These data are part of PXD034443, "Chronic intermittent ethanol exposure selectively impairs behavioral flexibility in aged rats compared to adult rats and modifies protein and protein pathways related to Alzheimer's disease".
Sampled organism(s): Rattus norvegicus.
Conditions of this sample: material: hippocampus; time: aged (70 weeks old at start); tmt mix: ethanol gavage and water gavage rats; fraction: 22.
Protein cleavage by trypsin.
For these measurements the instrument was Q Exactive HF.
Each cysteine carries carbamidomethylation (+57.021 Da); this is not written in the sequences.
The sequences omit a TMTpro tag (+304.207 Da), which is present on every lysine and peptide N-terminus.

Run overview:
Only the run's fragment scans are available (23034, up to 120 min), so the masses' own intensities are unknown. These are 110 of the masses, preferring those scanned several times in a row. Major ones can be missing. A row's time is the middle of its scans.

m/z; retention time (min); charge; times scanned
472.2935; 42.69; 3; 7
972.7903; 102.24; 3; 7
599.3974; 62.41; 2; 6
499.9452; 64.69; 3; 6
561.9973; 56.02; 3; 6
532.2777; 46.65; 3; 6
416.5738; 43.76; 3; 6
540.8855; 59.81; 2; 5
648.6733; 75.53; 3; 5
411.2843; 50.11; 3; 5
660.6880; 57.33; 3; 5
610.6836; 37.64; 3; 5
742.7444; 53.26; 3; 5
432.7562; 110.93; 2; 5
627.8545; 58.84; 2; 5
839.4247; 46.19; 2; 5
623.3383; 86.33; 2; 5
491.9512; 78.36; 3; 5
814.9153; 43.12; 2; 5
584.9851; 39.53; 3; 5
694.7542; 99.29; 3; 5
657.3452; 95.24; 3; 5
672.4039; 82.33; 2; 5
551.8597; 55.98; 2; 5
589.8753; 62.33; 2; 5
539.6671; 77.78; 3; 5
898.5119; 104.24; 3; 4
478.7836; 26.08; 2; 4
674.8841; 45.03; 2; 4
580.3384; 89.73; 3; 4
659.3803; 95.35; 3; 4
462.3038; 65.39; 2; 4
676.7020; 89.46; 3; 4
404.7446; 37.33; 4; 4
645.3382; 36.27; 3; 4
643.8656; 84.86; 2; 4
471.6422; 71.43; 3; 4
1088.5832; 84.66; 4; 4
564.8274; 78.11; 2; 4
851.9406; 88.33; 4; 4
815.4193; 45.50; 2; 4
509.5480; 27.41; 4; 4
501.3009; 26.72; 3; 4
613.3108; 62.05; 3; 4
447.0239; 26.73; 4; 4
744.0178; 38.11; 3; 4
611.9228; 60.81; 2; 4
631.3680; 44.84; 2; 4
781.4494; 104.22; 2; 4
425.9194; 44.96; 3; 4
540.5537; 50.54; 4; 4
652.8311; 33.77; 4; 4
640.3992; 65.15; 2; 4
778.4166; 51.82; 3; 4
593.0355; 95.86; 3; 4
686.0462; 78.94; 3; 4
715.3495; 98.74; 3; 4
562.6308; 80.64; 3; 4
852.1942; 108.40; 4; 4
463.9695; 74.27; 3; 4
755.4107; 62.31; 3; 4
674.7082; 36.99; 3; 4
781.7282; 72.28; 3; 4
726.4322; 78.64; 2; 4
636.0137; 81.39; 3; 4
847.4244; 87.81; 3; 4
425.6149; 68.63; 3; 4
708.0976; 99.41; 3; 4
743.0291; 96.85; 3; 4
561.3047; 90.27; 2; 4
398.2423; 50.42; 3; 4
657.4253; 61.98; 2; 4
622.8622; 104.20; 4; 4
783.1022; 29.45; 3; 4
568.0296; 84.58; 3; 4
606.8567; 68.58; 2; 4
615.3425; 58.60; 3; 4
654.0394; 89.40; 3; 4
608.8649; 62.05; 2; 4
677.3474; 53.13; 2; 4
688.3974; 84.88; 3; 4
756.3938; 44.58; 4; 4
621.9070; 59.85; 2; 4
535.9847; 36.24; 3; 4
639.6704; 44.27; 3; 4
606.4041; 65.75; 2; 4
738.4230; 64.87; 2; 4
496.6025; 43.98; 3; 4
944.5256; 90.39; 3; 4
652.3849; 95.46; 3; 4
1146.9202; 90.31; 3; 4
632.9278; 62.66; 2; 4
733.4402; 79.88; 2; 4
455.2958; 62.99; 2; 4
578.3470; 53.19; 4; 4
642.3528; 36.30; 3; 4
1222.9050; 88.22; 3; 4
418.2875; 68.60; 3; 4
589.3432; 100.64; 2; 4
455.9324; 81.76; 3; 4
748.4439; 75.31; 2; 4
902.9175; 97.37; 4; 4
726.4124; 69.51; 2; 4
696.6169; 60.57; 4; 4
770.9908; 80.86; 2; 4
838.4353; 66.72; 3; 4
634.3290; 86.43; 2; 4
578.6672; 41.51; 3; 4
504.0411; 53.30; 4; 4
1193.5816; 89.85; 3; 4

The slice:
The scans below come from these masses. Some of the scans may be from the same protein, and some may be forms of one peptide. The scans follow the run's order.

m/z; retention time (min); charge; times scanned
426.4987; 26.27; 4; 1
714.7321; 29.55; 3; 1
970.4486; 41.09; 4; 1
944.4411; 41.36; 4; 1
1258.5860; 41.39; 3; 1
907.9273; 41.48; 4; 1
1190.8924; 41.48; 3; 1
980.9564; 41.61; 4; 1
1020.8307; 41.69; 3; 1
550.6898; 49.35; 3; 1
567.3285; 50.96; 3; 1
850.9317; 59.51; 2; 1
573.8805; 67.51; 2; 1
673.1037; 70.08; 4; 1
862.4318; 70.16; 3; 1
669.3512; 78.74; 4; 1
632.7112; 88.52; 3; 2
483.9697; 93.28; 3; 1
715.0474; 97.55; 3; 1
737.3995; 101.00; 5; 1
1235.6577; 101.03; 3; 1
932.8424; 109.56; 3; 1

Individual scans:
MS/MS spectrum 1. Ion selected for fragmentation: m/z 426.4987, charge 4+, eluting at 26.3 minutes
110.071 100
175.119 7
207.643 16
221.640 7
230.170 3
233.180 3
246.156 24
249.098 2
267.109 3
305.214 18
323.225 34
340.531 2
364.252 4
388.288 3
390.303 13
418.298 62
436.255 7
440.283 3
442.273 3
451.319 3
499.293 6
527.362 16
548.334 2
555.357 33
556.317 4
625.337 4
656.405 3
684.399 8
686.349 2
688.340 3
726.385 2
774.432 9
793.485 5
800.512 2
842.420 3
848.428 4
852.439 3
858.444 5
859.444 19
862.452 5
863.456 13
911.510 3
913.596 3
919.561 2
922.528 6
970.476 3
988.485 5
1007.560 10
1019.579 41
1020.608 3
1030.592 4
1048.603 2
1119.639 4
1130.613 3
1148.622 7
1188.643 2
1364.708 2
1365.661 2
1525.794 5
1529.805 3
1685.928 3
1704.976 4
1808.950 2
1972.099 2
Peak annotations: 175.119: y1 +R; 246.156: y2 +A; 793.485: y4 +KN(+0.98); 922.528: y5 +E; 1019.579: y6 +P; 340.531: y6 3+; 1148.622: y7 +E; 418.298: b1 +L; 555.357: b2 +H; 684.399: b3 +E; 1130.613: y7-H2O; 390.303: a1; 527.362: a2; 656.405: a3; 249.098: internal HE-H2O; 267.109: internal HE; 548.334: internal KN(+0.98); 774.432: internal PEKN(+0.98); 110.071: imm(H); 305.214: tag ion
Hits:
- LHEPEKN(+0.98)AR (confidence 99%)
From: Tyrosine-protein phosphatase non-receptor type substrate 1 (Sirpa, Q499T3)

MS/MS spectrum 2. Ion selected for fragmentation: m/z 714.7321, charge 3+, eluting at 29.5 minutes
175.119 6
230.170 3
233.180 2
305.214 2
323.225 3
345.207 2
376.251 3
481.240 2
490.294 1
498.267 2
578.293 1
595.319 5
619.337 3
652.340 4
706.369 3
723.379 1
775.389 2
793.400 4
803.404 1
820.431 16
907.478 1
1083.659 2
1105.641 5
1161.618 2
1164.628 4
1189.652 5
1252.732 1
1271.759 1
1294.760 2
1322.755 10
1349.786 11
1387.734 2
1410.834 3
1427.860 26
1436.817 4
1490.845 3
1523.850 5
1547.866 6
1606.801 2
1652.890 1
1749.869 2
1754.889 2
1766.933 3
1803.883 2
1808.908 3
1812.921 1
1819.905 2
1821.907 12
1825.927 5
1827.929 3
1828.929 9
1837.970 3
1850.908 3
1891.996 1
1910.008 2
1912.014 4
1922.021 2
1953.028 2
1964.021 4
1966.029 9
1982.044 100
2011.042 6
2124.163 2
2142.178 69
Peak annotations: 175.119: y1 +R; 498.267: y4 +PPE; 595.319: y5 +P; 652.340: y6 +G; 723.379: y7 +A; 820.431: y8 +P; 1252.732: y9 +K; 1349.786: y10 +P; 1436.817: y11 +S; 1523.850: y12 +S; 1652.890: y13 +E; 1766.933: y14 +N; 376.251: b1 +A; 490.294: b2 +N; 619.337: b3 +E; 706.369: b4 +S; 793.400: b5 +S; 1322.755: b7 +PK; 1490.845: b9 +PA; 1547.866: b10 +G; 481.240: y4-NH3; 578.293: y5-NH3; 803.404: y8-NH3; 775.389: b5-H2O; 1294.760: a7; 2142.178: precursor; 305.214: tag ion
Hits:
- ANESSPKPAGPPPER (confidence 99%)
From: Allograft inflammatory factor 1-like (Aif1l, A0ABK0LGL3)

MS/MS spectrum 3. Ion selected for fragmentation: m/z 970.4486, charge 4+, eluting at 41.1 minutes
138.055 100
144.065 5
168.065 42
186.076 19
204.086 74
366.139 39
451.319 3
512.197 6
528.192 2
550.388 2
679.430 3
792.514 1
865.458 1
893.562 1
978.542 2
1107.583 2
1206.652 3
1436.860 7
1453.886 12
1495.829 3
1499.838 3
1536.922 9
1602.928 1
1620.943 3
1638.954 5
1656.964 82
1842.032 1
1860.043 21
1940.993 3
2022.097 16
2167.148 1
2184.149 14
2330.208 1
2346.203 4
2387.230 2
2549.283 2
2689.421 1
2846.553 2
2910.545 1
Peak annotations: 451.319: y1 +K; 550.388: y2 +V; 679.430: y3 +E; 792.514: y4 +I; 893.562: y5 +T; 138.055: HexNAc fragment; 144.065: HexNAc fragment; 168.065: HexNAc-2H2O; 186.076: HexNAc-H2O; 204.086: HexNAc; 366.139: HexHexNAc; 512.197: HexHexNAcFuc; 528.192: Hex2HexNAc; 1453.886: Y0; 1656.964: Y1; 1860.043: Y2; 2022.097: Y3; 2184.149: Y4; 2346.203: Y5
Hits:
- ANATIEVK, glycosylated (about 2425 Da of glycan, composition uncertain) (confidence 90%)
From: Neuroplastin (Nptn, P97546)

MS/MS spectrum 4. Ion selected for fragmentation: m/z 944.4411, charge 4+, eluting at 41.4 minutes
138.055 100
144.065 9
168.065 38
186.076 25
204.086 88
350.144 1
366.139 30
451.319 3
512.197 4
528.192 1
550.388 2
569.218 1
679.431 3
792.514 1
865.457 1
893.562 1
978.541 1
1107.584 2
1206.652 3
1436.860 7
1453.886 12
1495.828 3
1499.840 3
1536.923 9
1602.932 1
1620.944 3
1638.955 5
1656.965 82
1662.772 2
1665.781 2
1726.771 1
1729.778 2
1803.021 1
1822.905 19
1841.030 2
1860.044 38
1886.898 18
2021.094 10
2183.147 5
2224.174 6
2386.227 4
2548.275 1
Peak annotations: 451.319: y1 +K; 550.388: y2 +V; 679.431: y3 +E; 792.514: y4 +I; 893.562: y5 +T; 138.055: HexNAc fragment; 144.065: HexNAc fragment; 168.065: HexNAc-2H2O; 186.076: HexNAc-H2O; 204.086: HexNAc; 366.139: HexHexNAc; 512.197: HexHexNAcFuc; 528.192: Hex2HexNAc; 1453.886: Y0; 1656.965: Y1; 1803.021: Y1+Fuc; 1860.044: Y2
Hits:
- ANATIEVK plus an N-glycan near 2321 Da; its composition is open (confidence 90%)
From: Neuroplastin (Nptn, P97546)

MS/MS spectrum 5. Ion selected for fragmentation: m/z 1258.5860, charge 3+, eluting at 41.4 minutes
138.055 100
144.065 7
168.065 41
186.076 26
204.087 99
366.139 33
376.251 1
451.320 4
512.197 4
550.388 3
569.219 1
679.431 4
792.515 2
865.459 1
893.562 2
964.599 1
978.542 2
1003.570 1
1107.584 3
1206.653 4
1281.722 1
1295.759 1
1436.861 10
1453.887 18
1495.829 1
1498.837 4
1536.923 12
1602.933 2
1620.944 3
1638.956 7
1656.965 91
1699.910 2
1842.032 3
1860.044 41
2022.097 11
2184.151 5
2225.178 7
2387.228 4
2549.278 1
Peak annotations: 451.320: y1 +K; 550.388: y2 +V; 679.431: y3 +E; 792.515: y4 +I; 893.562: y5 +T; 964.599: y6 +A; 376.251: b1 +A; 1003.570: b7; 138.055: HexNAc fragment; 144.065: HexNAc fragment; 168.065: HexNAc-2H2O; 186.076: HexNAc-H2O; 204.087: HexNAc; 366.139: HexHexNAc; 1453.887: Y0; 1656.965: Y1; 1860.044: Y2; 2022.097: Y3; 2184.151: Y4
Hits:
- ANATIEVK carrying about 2320 Da of N-glycan of unsettled composition (confidence 90%)
From: Neuroplastin (Nptn, P97546)

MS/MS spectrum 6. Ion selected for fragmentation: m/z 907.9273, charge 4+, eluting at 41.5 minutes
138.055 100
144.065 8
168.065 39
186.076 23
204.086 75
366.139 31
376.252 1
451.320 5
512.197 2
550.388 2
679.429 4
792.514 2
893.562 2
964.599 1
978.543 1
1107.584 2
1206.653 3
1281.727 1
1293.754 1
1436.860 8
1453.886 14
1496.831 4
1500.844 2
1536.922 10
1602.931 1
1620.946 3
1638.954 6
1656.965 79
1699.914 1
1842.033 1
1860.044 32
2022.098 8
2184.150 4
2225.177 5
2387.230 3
Peak annotations: 451.320: y1 +K; 550.388: y2 +V; 679.429: y3 +E; 792.514: y4 +I; 893.562: y5 +T; 964.599: y6 +A; 376.252: b1 +A; 138.055: HexNAc fragment; 144.065: HexNAc fragment; 168.065: HexNAc-2H2O; 186.076: HexNAc-H2O; 204.086: HexNAc; 366.139: HexHexNAc; 512.197: HexHexNAcFuc; 1453.886: Y0; 1656.965: Y1; 1860.044: Y2; 2022.098: Y3; 2184.150: Y4
Hits:
- AN(+2174.80)ATIEVK (confidence 90%)
From: Neuroplastin (Nptn, P97546)

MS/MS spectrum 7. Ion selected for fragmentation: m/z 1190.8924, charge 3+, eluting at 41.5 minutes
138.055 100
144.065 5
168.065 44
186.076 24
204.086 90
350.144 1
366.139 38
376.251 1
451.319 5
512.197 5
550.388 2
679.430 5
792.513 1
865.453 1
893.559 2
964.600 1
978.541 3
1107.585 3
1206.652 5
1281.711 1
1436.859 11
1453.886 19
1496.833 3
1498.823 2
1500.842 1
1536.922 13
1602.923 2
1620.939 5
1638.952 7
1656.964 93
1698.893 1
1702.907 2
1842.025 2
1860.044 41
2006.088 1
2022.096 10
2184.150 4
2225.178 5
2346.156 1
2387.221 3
Peak annotations: 451.319: y1 +K; 550.388: y2 +V; 679.430: y3 +E; 792.513: y4 +I; 893.559: y5 +T; 964.600: y6 +A; 376.251: b1 +A; 138.055: HexNAc fragment; 144.065: HexNAc fragment; 168.065: HexNAc-2H2O; 186.076: HexNAc-H2O; 204.086: HexNAc; 366.139: HexHexNAc; 1453.886: Y0; 1656.964: Y1; 1860.044: Y2; 2022.096: Y3; 2184.150: Y4
Hits:
- ANATIEVK carrying about 2117 Da of N-glycan of unsettled composition (confidence 90%)
From: Neuroplastin (Nptn, P97546)

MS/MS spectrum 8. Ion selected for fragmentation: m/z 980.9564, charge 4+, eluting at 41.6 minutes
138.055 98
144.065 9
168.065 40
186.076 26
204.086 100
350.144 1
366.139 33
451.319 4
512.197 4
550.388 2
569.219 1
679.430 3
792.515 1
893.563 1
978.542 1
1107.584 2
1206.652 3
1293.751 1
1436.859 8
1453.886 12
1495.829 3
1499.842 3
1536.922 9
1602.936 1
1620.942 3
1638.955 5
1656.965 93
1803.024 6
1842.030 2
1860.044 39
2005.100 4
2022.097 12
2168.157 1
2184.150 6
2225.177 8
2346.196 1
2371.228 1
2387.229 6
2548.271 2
Peak annotations: 451.319: y1 +K; 550.388: y2 +V; 679.430: y3 +E; 792.515: y4 +I; 893.563: y5 +T; 138.055: HexNAc fragment; 144.065: HexNAc fragment; 168.065: HexNAc-2H2O; 186.076: HexNAc-H2O; 204.086: HexNAc; 366.139: HexHexNAc; 512.197: HexHexNAcFuc; 1453.886: Y0; 1656.965: Y1; 1803.024: Y1+Fuc; 1860.044: Y2; 2022.097: Y3; 2184.150: Y4; 2346.196: Y5
Hits:
- ANATIEVK, glycosylated (about 2467 Da of glycan, composition uncertain) (confidence 90%)
From: Neuroplastin (Nptn, P97546)

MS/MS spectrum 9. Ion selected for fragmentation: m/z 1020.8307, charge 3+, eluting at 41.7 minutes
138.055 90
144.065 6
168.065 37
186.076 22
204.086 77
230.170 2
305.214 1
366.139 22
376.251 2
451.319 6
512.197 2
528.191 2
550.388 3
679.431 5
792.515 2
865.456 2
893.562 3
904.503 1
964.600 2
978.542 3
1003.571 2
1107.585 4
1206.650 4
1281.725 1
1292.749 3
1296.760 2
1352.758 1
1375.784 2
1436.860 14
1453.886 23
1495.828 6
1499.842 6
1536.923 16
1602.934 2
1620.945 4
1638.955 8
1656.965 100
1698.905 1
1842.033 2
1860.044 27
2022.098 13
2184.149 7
Peak annotations: 451.319: y1 +K; 550.388: y2 +V; 679.431: y3 +E; 792.515: y4 +I; 893.562: y5 +T; 964.600: y6 +A; 376.251: b1 +A; 904.503: b6; 1003.571: b7 +V; 138.055: HexNAc fragment; 144.065: HexNAc fragment; 168.065: HexNAc-2H2O; 186.076: HexNAc-H2O; 204.086: HexNAc; 366.139: HexHexNAc; 512.197: HexHexNAcFuc; 528.191: Hex2HexNAc; 1453.886: Y0; 1656.965: Y1; 1860.044: Y2; 2022.098: Y3; 2184.149: Y4; 305.214: tag ion
Hits:
- AN(+1606.59)ATIEVK (confidence 90%)
From: Neuroplastin (Nptn, P97546)

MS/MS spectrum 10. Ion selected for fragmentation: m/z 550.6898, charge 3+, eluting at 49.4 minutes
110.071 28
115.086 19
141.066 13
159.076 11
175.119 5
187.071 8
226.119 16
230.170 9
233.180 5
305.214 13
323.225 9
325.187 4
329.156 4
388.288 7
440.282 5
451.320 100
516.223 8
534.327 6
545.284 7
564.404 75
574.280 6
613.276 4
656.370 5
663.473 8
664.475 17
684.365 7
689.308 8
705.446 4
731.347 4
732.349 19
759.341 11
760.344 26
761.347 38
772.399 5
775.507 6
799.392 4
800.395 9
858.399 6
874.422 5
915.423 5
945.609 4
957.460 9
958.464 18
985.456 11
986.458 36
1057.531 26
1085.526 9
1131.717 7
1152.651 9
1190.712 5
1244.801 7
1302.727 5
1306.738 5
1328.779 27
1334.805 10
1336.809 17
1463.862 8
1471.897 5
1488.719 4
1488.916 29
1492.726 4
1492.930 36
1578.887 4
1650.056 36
Peak annotations: 175.119: y1 +R; 945.609: y5; 1131.717: y7 +SV; 1244.801: y8 +I; 705.446: b4; 1650.056: precursor; 305.214: tag ion
Hits:
- TISVLQKPR (confidence 40%)
- GRPSRAGVLK at M+1 (confidence 5%)
From: Neuroplastin (Nptn, P97546), if the peptide is right

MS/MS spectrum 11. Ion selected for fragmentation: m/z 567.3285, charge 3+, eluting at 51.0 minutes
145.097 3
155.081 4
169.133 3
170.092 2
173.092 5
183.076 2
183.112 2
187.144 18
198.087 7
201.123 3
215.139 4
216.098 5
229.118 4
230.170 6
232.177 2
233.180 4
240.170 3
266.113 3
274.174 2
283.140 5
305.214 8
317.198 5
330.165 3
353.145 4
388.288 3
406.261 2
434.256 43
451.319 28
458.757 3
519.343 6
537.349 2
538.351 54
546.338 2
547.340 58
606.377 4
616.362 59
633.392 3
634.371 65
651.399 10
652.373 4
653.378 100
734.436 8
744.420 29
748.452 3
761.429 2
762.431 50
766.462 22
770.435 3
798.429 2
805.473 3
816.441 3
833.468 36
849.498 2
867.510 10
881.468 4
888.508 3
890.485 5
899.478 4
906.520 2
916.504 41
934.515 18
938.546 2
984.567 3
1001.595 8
Peak annotations: 451.319: y1 +K; 538.351: y2 +S; 653.378: y3 +D; 766.462: y4 +I; 867.510: y5 +T; 938.546: y6 +A; 434.256: b1 +E; 547.340: b2 +L; 634.371: b3 +S; 762.431: b4 +Q; 833.468: b5 +A; 934.515: b6 +T; 748.452: y4-H2O; 849.498: y5-H2O; 616.362: b3-H2O; 744.420: b4-H2O; 816.441: b5-NH3; 916.504: b6-H2O; 406.261: a1; 519.343: a2; 606.377: a3; 734.436: a4; 805.473: a5; 906.520: a6; 145.097: internal AT-CO; 155.081: internal AT-H2O; 173.092: internal AT; 183.112: internal LS-H2O; 187.144: internal TI-CO; 198.087: internal SQ-H2O; 201.123: internal LS; 215.139: internal TI; 216.098: internal SQ; 229.118: internal ID; 330.165: internal TID; 305.214: tag ion
Hits:
- ELSQATIDSK (confidence 99%)
From: Phospholipase A-2-activating protein (Plaa, P54319)

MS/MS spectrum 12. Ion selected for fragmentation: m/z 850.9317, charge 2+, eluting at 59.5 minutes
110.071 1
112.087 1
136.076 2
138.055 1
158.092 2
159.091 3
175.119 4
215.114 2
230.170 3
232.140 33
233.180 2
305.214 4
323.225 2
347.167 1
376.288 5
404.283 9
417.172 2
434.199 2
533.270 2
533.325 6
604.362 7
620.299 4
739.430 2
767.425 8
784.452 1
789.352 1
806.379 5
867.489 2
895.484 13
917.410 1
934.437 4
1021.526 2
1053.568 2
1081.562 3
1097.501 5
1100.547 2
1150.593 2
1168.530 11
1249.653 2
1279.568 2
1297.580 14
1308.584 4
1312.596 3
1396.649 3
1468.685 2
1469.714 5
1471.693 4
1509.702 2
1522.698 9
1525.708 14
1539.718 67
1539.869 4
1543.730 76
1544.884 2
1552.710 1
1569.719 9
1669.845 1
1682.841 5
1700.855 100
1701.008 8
Peak annotations: 175.119: y1 +R; 232.140: y2 +G; 347.167: y3 +D; 434.199: y4 +S; 533.270: y5 +V; 620.299: y6 +S; 806.379: y7 +W; 934.437: y8 +Q; 1097.501: y9 +Y; 1168.530: y10 +A; 1297.580: y11 +E; 404.283: b1 +V; 533.325: b2 +E; 604.362: b3 +A; 767.425: b4 +Y; 895.484: b5 +Q; 1081.562: b6 +W; 1469.714: b10; 158.092: y1-NH3; 215.114: y2-NH3; 417.172: y4-NH3; 789.352: y7-NH3; 917.410: y8-NH3; 1279.568: y11-H2O; 1150.593: b7-H2O; 1249.653: b8-H2O; 376.288: a1; 739.430: a4; 867.489: a5; 1053.568: a6; 1700.855: precursor; 112.087: imm(R-NH3); 136.076: imm(Y); 159.091: imm(W); 305.214: tag ion
Hits:
- VEAYQWSVSDGR (confidence 99%)
From: Phospholipase A-2-activating protein (Plaa, P54319)

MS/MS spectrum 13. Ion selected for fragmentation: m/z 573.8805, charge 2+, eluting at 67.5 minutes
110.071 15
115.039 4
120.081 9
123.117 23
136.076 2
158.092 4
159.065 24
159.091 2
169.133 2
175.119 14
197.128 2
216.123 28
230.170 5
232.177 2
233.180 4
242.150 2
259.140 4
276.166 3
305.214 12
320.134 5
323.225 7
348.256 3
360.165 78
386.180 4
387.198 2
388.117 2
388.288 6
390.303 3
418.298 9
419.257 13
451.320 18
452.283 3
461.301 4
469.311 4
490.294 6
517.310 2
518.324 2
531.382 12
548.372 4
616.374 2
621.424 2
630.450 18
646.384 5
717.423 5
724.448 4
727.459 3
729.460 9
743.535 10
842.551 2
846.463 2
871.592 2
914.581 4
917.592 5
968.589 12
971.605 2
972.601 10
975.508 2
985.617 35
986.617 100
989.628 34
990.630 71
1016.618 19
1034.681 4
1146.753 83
Peak annotations: 175.119: y1 +R; 276.166: y2 +T; 517.310: y4 +LQ; 616.374: y5 +V; 729.460: y6 +L; 418.298: b1 +L; 531.382: b2 +L; 630.450: b3 +V; 743.535: b4 +L; 871.592: b5 +Q; 158.092: y1-NH3; 259.140: y2-NH3; 387.198: y3-NH3; 390.303: a1; 1146.753: precursor; 305.214: tag ion
Hits:
- LLVLQTR (confidence 90%)
From: A-kinase anchoring protein 9 (Akap9, A0A0G2K548)

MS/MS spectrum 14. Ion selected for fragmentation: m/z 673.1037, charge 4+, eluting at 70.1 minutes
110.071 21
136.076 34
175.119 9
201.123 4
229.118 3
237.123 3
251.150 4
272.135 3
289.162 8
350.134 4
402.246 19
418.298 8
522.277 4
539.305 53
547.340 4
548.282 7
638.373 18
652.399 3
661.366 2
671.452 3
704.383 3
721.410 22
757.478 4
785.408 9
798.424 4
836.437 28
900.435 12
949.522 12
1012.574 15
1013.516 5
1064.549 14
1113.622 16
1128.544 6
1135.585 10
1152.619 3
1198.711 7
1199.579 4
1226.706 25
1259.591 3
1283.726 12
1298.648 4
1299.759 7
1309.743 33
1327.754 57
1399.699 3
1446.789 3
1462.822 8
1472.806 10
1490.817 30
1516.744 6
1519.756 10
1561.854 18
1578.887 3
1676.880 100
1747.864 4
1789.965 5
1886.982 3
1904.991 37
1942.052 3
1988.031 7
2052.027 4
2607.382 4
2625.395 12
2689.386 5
Peak annotations: 175.119: y1 +R; 289.162: y2 +N; 402.246: y3 +L; 539.305: y4 +H; 638.373: y5 +V; 785.408: y6 +M(+15.99); 900.435: y7 +D; 1013.516: y8 +L; 1128.544: y9 +D; 1199.579: y10 +A; 418.298: b1 +L; 671.452: b3 +PR; 1012.574: b6 +PED; 1113.622: b7 +T; 1226.706: b8 +L; 1327.754: b9 +T; 1490.817: b10 +Y; 1561.854: b11 +A; 1676.880: b12 +D; 1789.965: b13 +L; 1904.991: b14 +D; 2052.027: b15 +M(+15.99); 272.135: y2-NH3; 522.277: y4-NH3; 721.410: y6-CH4SO; 836.437: y7-CH4SO; 949.522: y8-CH4SO; 1064.549: y9-CH4SO; 1298.648: y11-CH4SO; 1399.699: y12-CH4SO; 1309.743: b9-H2O; 1472.806: b10-H2O; 1886.982: b14-H2O; 1988.031: b15-CH4SO; 1135.585: b17-H2O 2+; 1198.711: a8; 1299.759: a9; 1462.822: a10; 2689.386: precursor; 201.123: internal DL-CO; 229.118: internal DL; 251.150: internal HL; 350.134: internal YAD; 110.071: imm(H); 136.076: imm(Y)
Hits:
- LPRPEDTLTYADLDM(+15.99)VHLNR (confidence 99%)
From: Tyrosine-protein phosphatase non-receptor type substrate 1 (Sirpa, Q499T3)

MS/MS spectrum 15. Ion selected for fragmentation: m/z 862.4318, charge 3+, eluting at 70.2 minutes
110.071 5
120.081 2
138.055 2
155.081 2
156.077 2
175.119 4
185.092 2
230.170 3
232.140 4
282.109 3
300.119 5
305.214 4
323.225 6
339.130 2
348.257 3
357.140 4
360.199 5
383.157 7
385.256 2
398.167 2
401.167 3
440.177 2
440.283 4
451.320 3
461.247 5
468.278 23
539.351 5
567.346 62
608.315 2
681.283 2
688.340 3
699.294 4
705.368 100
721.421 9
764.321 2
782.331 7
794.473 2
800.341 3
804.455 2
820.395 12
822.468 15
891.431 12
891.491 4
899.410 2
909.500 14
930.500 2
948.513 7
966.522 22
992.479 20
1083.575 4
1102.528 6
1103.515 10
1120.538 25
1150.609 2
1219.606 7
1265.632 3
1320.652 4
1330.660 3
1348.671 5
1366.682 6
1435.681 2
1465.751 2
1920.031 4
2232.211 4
Peak annotations: 175.119: y1 +R; 232.140: y2 +G; 360.199: y4 +GA; 461.247: y5 +T; 608.315: y6 +F; 705.368: y7 +P; 820.395: y8 +D; 891.431: y9 +A; 992.479: y10 +T; 1120.538: y11 +Q; 1219.606: y12 +V; 1320.652: y13 +T; 1435.681: y14 +N(+0.98); 468.278: b1 +Y; 567.346: b2 +V; 721.421: b4 +PG; 822.468: b5 +T; 909.500: b6 +S; 966.522: b7 +G; 1150.609: b9 +PS; 1265.632: b10 +N(+0.98); 1366.682: b11 +T; 1465.751: b12 +V; 688.340: y7-NH3; 1102.528: y11-H2O; 1103.515: y11-NH3; 804.455: b5-H2O; 891.491: b6-H2O; 948.513: b7-H2O; 1348.671: b11-H2O; 440.283: a1; 539.351: a2; 794.473: a5; 155.081: internal PG; 185.092: internal PS; 282.109: internal PSN(+0.98)-H2O; 300.119: internal PSN(+0.98); 357.140: internal GPSN(+0.98); 401.167: internal PSN(+0.98)T; 120.081: imm(F); 305.214: tag ion
Hits:
- YVPGTSGPSN(+0.98)TVQTADPFTGAGR (confidence 99%)
From: Phospholipase A-2-activating protein (Plaa, P54319)

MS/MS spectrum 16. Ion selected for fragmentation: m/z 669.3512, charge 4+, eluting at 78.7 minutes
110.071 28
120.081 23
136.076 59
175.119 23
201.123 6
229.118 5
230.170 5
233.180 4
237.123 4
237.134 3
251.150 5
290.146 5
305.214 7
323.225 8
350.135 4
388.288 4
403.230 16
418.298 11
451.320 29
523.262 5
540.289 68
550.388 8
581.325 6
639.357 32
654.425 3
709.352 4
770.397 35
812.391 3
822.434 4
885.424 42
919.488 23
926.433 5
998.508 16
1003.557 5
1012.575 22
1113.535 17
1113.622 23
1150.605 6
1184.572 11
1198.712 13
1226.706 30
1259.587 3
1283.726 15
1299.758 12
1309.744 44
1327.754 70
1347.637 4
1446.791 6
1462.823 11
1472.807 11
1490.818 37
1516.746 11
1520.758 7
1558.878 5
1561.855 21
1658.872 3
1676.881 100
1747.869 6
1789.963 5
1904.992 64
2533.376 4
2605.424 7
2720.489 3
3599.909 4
Compared with scan 14, this peptide measures about 15.01 Da lighter. Recurring here: that scan's b8, b9, b10, b11, b12, b13, b14 and y1. Shifted by that mass: scan 14's y6 to 770.397, y7 to 885.424, y8 to 998.508, y9 to 1113.535, y10 to 1184.572.
Peak annotations: 175.119: y1 +R; 290.146: y2 +N(+0.98); 403.230: y3 +L; 540.289: y4 +H; 639.357: y5 +V; 770.397: y6 +M; 885.424: y7 +D; 998.508: y8 +L; 1113.535: y9 +D; 1184.572: y10 +A; 1347.637: y11 +Y; 418.298: b1 +L; 1012.575: b6; 1113.622: b7 +T; 1226.706: b8 +L; 1327.754: b9 +T; 1490.818: b10 +Y; 1561.855: b11 +A; 1676.881: b12 +D; 1789.963: b13 +L; 1904.992: b14 +D; 523.262: y4-NH3; 654.425: b3-NH3; 1309.744: b9-H2O; 1472.807: b10-H2O; 1658.872: b12-H2O; 1198.712: a8; 1299.758: a9; 1462.823: a10; 201.123: internal DL-CO; 229.118: internal DL; 237.134: internal VH; 251.150: internal HL; 350.135: internal YAD; 110.071: imm(H); 136.076: imm(Y); 305.214: tag ion
Hits:
- LPRPEDTLTYADLDMVHLN(+0.98)R (confidence 99%)
From: Tyrosine-protein phosphatase non-receptor type substrate 1 (Sirpa, Q499T3)

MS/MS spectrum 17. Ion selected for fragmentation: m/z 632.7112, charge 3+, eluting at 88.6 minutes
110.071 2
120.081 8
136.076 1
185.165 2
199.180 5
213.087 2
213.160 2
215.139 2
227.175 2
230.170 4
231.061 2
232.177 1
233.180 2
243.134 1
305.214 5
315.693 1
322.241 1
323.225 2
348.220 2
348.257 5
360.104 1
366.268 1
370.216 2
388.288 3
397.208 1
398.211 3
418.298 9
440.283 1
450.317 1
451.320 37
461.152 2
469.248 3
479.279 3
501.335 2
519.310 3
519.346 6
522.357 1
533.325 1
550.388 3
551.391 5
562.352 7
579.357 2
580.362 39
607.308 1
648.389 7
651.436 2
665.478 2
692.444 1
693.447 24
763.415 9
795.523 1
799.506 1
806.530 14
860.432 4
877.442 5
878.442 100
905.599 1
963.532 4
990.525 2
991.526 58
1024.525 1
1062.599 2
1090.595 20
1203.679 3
Peak annotations: 451.320: y1 +K; 580.362: y2 +E; 693.447: y3 +L; 806.530: y4 +L; 905.599: y5 +V; 418.298: b1 +L; 519.346: b2 +T; 648.389: b3 +E; 763.415: b4 +D; 878.442: b5 +D; 991.526: b6 +L; 1090.595: b7 +V; 1203.679: b8 +L; 562.352: y2-H2O; 501.335: b2-H2O; 860.432: b5-H2O; 963.532: a6; 1062.599: a7; 185.165: internal LV-CO; 199.180: internal LL-CO; 213.160: internal LV; 215.139: internal LE-CO; 227.175: internal LL; 231.061: internal DD; 243.134: internal LE; 360.104: internal EDD; 461.152: internal TEDD; 305.214: tag ion
Hits:
- LTEDDLVLLEK (confidence 99%)
From: Phospholipase A-2-activating protein (Plaa, P54319)

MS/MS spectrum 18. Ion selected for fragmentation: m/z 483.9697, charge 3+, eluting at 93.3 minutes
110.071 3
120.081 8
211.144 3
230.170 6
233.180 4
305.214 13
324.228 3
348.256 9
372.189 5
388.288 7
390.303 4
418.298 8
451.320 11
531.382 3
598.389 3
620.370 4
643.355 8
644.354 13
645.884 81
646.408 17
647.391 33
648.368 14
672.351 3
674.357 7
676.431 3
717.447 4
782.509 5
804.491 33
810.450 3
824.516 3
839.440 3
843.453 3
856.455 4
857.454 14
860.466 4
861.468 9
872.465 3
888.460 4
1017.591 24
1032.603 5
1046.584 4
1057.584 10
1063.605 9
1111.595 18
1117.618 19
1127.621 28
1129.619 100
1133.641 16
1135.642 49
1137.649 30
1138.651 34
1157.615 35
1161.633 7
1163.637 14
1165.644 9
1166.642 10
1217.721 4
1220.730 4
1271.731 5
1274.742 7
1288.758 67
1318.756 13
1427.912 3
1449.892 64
Peak annotations: none
Hits: unidentified

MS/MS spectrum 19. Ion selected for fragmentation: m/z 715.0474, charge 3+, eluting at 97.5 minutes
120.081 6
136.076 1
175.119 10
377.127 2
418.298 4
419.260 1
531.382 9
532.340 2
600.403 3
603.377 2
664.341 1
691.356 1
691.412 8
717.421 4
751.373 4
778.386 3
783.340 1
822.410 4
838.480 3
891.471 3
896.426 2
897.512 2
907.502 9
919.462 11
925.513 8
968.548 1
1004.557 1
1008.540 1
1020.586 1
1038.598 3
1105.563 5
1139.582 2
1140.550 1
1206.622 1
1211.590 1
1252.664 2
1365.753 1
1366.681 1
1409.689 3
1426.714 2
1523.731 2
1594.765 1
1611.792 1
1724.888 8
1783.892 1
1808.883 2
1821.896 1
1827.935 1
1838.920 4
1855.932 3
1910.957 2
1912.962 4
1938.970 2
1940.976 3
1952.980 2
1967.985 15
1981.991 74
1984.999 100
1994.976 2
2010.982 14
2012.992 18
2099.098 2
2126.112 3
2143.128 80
Peak annotations: none
Hits: unknown

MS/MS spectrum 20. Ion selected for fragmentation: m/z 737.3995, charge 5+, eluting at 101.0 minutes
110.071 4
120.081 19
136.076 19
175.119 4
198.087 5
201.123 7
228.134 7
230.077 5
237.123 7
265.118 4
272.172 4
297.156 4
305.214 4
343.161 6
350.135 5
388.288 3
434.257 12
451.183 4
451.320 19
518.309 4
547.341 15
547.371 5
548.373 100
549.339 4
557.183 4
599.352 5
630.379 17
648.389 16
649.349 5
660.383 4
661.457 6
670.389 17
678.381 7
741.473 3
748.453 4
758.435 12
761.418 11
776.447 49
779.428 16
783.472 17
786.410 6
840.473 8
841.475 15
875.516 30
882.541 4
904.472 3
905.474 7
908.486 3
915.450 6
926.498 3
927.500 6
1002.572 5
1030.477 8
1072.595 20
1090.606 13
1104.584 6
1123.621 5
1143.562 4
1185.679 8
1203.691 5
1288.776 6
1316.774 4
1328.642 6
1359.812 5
Peak annotations: 451.320: y1 +K; 548.373: y2 +P; 661.457: y3 +L; 434.257: b1 +E; 547.341: b2 +I; 648.389: b3 +T; 776.447: b4 +Q; 875.516: b5 +V; 1090.606: b7 +QS; 1203.691: b8 +L; 1316.774: b9 +I; 630.379: b3-H2O; 758.435: b4-H2O; 1072.595: b7-H2O; 1185.679: b8-H2O; 748.453: a4; 1288.776: a9; 201.123: internal SL; 228.134: internal QV; 230.077: internal ND; 237.123: internal TY-CO; 265.118: internal TY; 343.161: internal NDI; 350.135: internal YAD; 451.183: internal TYAD; 136.076: imm(Y); 305.214: tag ion
Hits:
- EITQVQSLIQDTNDINDITYADLNLPK (confidence 90%)
From: Tyrosine-protein phosphatase non-receptor type substrate 1 (Sirpa, Q499T3)

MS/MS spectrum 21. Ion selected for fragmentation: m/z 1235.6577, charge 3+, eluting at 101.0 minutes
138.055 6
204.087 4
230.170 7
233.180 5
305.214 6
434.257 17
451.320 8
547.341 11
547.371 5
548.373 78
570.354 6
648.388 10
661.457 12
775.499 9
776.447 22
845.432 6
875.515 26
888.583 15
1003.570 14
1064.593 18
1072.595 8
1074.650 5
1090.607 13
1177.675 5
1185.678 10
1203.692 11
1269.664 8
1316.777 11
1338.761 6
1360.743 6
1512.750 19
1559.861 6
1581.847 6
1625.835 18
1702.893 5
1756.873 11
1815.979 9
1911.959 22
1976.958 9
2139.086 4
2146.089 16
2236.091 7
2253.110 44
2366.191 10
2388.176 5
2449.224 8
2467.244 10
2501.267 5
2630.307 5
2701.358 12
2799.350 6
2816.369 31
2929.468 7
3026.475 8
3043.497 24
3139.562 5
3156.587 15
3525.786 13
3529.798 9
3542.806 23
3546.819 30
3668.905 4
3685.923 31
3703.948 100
Peak annotations: none
Hits: not identified

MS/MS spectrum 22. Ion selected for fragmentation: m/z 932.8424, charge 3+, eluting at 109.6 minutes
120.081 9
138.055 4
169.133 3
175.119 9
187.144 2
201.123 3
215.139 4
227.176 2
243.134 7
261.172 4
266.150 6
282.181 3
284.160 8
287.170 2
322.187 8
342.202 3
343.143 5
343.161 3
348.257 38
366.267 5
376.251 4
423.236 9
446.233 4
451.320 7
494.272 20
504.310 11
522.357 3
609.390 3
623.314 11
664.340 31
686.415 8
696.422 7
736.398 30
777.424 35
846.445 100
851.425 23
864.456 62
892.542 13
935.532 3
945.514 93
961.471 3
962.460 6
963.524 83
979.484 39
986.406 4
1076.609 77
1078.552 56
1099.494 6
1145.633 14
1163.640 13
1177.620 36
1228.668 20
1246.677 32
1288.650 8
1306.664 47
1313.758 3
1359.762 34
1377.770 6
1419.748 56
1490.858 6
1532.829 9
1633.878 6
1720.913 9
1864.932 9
Peak annotations: 175.119: y1 +R; 322.187: y2 +F; 423.236: y3 +T; 494.272: y4 +A; 623.314: y5 +E; 736.398: y6 +L; 851.425: y7 +D; 979.484: y8 +Q; 1078.552: y9 +V; 1177.620: y10 +V; 1306.664: y11 +E; 1419.748: y12 +L; 1532.829: y13 +I; 1633.878: y14 +T; 1720.913: y15 +S; 376.251: b1 +A; 504.310: b2 +Q; 664.340: b3 +C; 777.424: b4 +L; 864.456: b5 +S; 963.524: b6 +V; 1076.609: b7 +I; 1163.640: b8 +S; 1377.770: b10 +TI; 1490.858: b11 +L; 961.471: y8-H2O; 962.460: y8-NH3; 1288.650: y11-H2O; 846.445: b5-H2O; 945.514: b6-H2O; 1145.633: b8-H2O; 1246.677: b9-H2O; 1359.762: b10-H2O; 348.257: a1; 935.532: a6; 187.144: internal TI-CO; 201.123: internal LS; 215.139: internal TI; 227.176: internal IL; 243.134: internal LE; 342.202: internal LEV; 343.161: internal VQD; 120.081: imm(F)
Hits:
- AQCLSVISTILEVVQDLEATFR (confidence 99%)
From: Phospholipase A-2-activating protein (Plaa, P54319)

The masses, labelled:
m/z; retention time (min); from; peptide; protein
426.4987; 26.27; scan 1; LHEPEKN(+0.98)AR; Sirpa
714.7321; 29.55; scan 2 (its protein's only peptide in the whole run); ANESSPKPAGPPPER; Aif1l (rests on one peptide)
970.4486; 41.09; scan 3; ANATIEVK plus an N-glycan near 2425 Da; its composition is open; Nptn
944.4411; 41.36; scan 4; ANATIEVK, glycosylated (about 2321 Da of glycan, composition uncertain); Nptn
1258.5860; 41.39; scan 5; ANATIEVK, glycosylated (about 2320 Da of glycan, composition uncertain); Nptn
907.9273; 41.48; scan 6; AN(+2174.80)ATIEVK; Nptn
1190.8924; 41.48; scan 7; ANATIEVK with an N-glycan of about 2117 Da, composition not settled; Nptn
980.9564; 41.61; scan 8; ANATIEVK with an N-glycan of about 2467 Da, composition not settled; Nptn
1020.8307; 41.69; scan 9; AN(+1606.59)ATIEVK; Nptn
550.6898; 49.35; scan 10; TISVLQKPR (only a guess); Nptn, if the peptide is right
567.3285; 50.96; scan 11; ELSQATIDSK; Plaa
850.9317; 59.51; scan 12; VEAYQWSVSDGR; Plaa
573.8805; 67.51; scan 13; LLVLQTR; Akap9
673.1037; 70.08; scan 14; LPRPEDTLTYADLDM(+15.99)VHLNR; Sirpa
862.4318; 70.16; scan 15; YVPGTSGPSN(+0.98)TVQTADPFTGAGR; Plaa
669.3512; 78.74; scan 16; LPRPEDTLTYADLDMVHLN(+0.98)R; Sirpa
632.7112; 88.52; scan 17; LTEDDLVLLEK; Plaa
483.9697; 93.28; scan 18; not assigned; -
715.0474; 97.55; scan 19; not assigned; -
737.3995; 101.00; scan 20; EITQVQSLIQDTNDINDITYADLNLPK; Sirpa
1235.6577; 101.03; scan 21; not assigned; -
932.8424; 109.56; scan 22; AQCLSVISTILEVVQDLEATFR; Plaa

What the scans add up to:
- Scans 1, 14, 16 and 20: 3 peptides of Tyrosine-protein phosphatase non-receptor type substrate 1 (Sirpa, Q499T3). These scans cover residues 412-447 and 472-491 of its 513 residues.
- Scans 11, 12, 15, 17 and 22: 5 peptides of Phospholipase A-2-activating protein (Plaa, P54319). These scans cover residues 316-325, 362-373, 477-499, 568-578 and 723-744 of its 795 residues.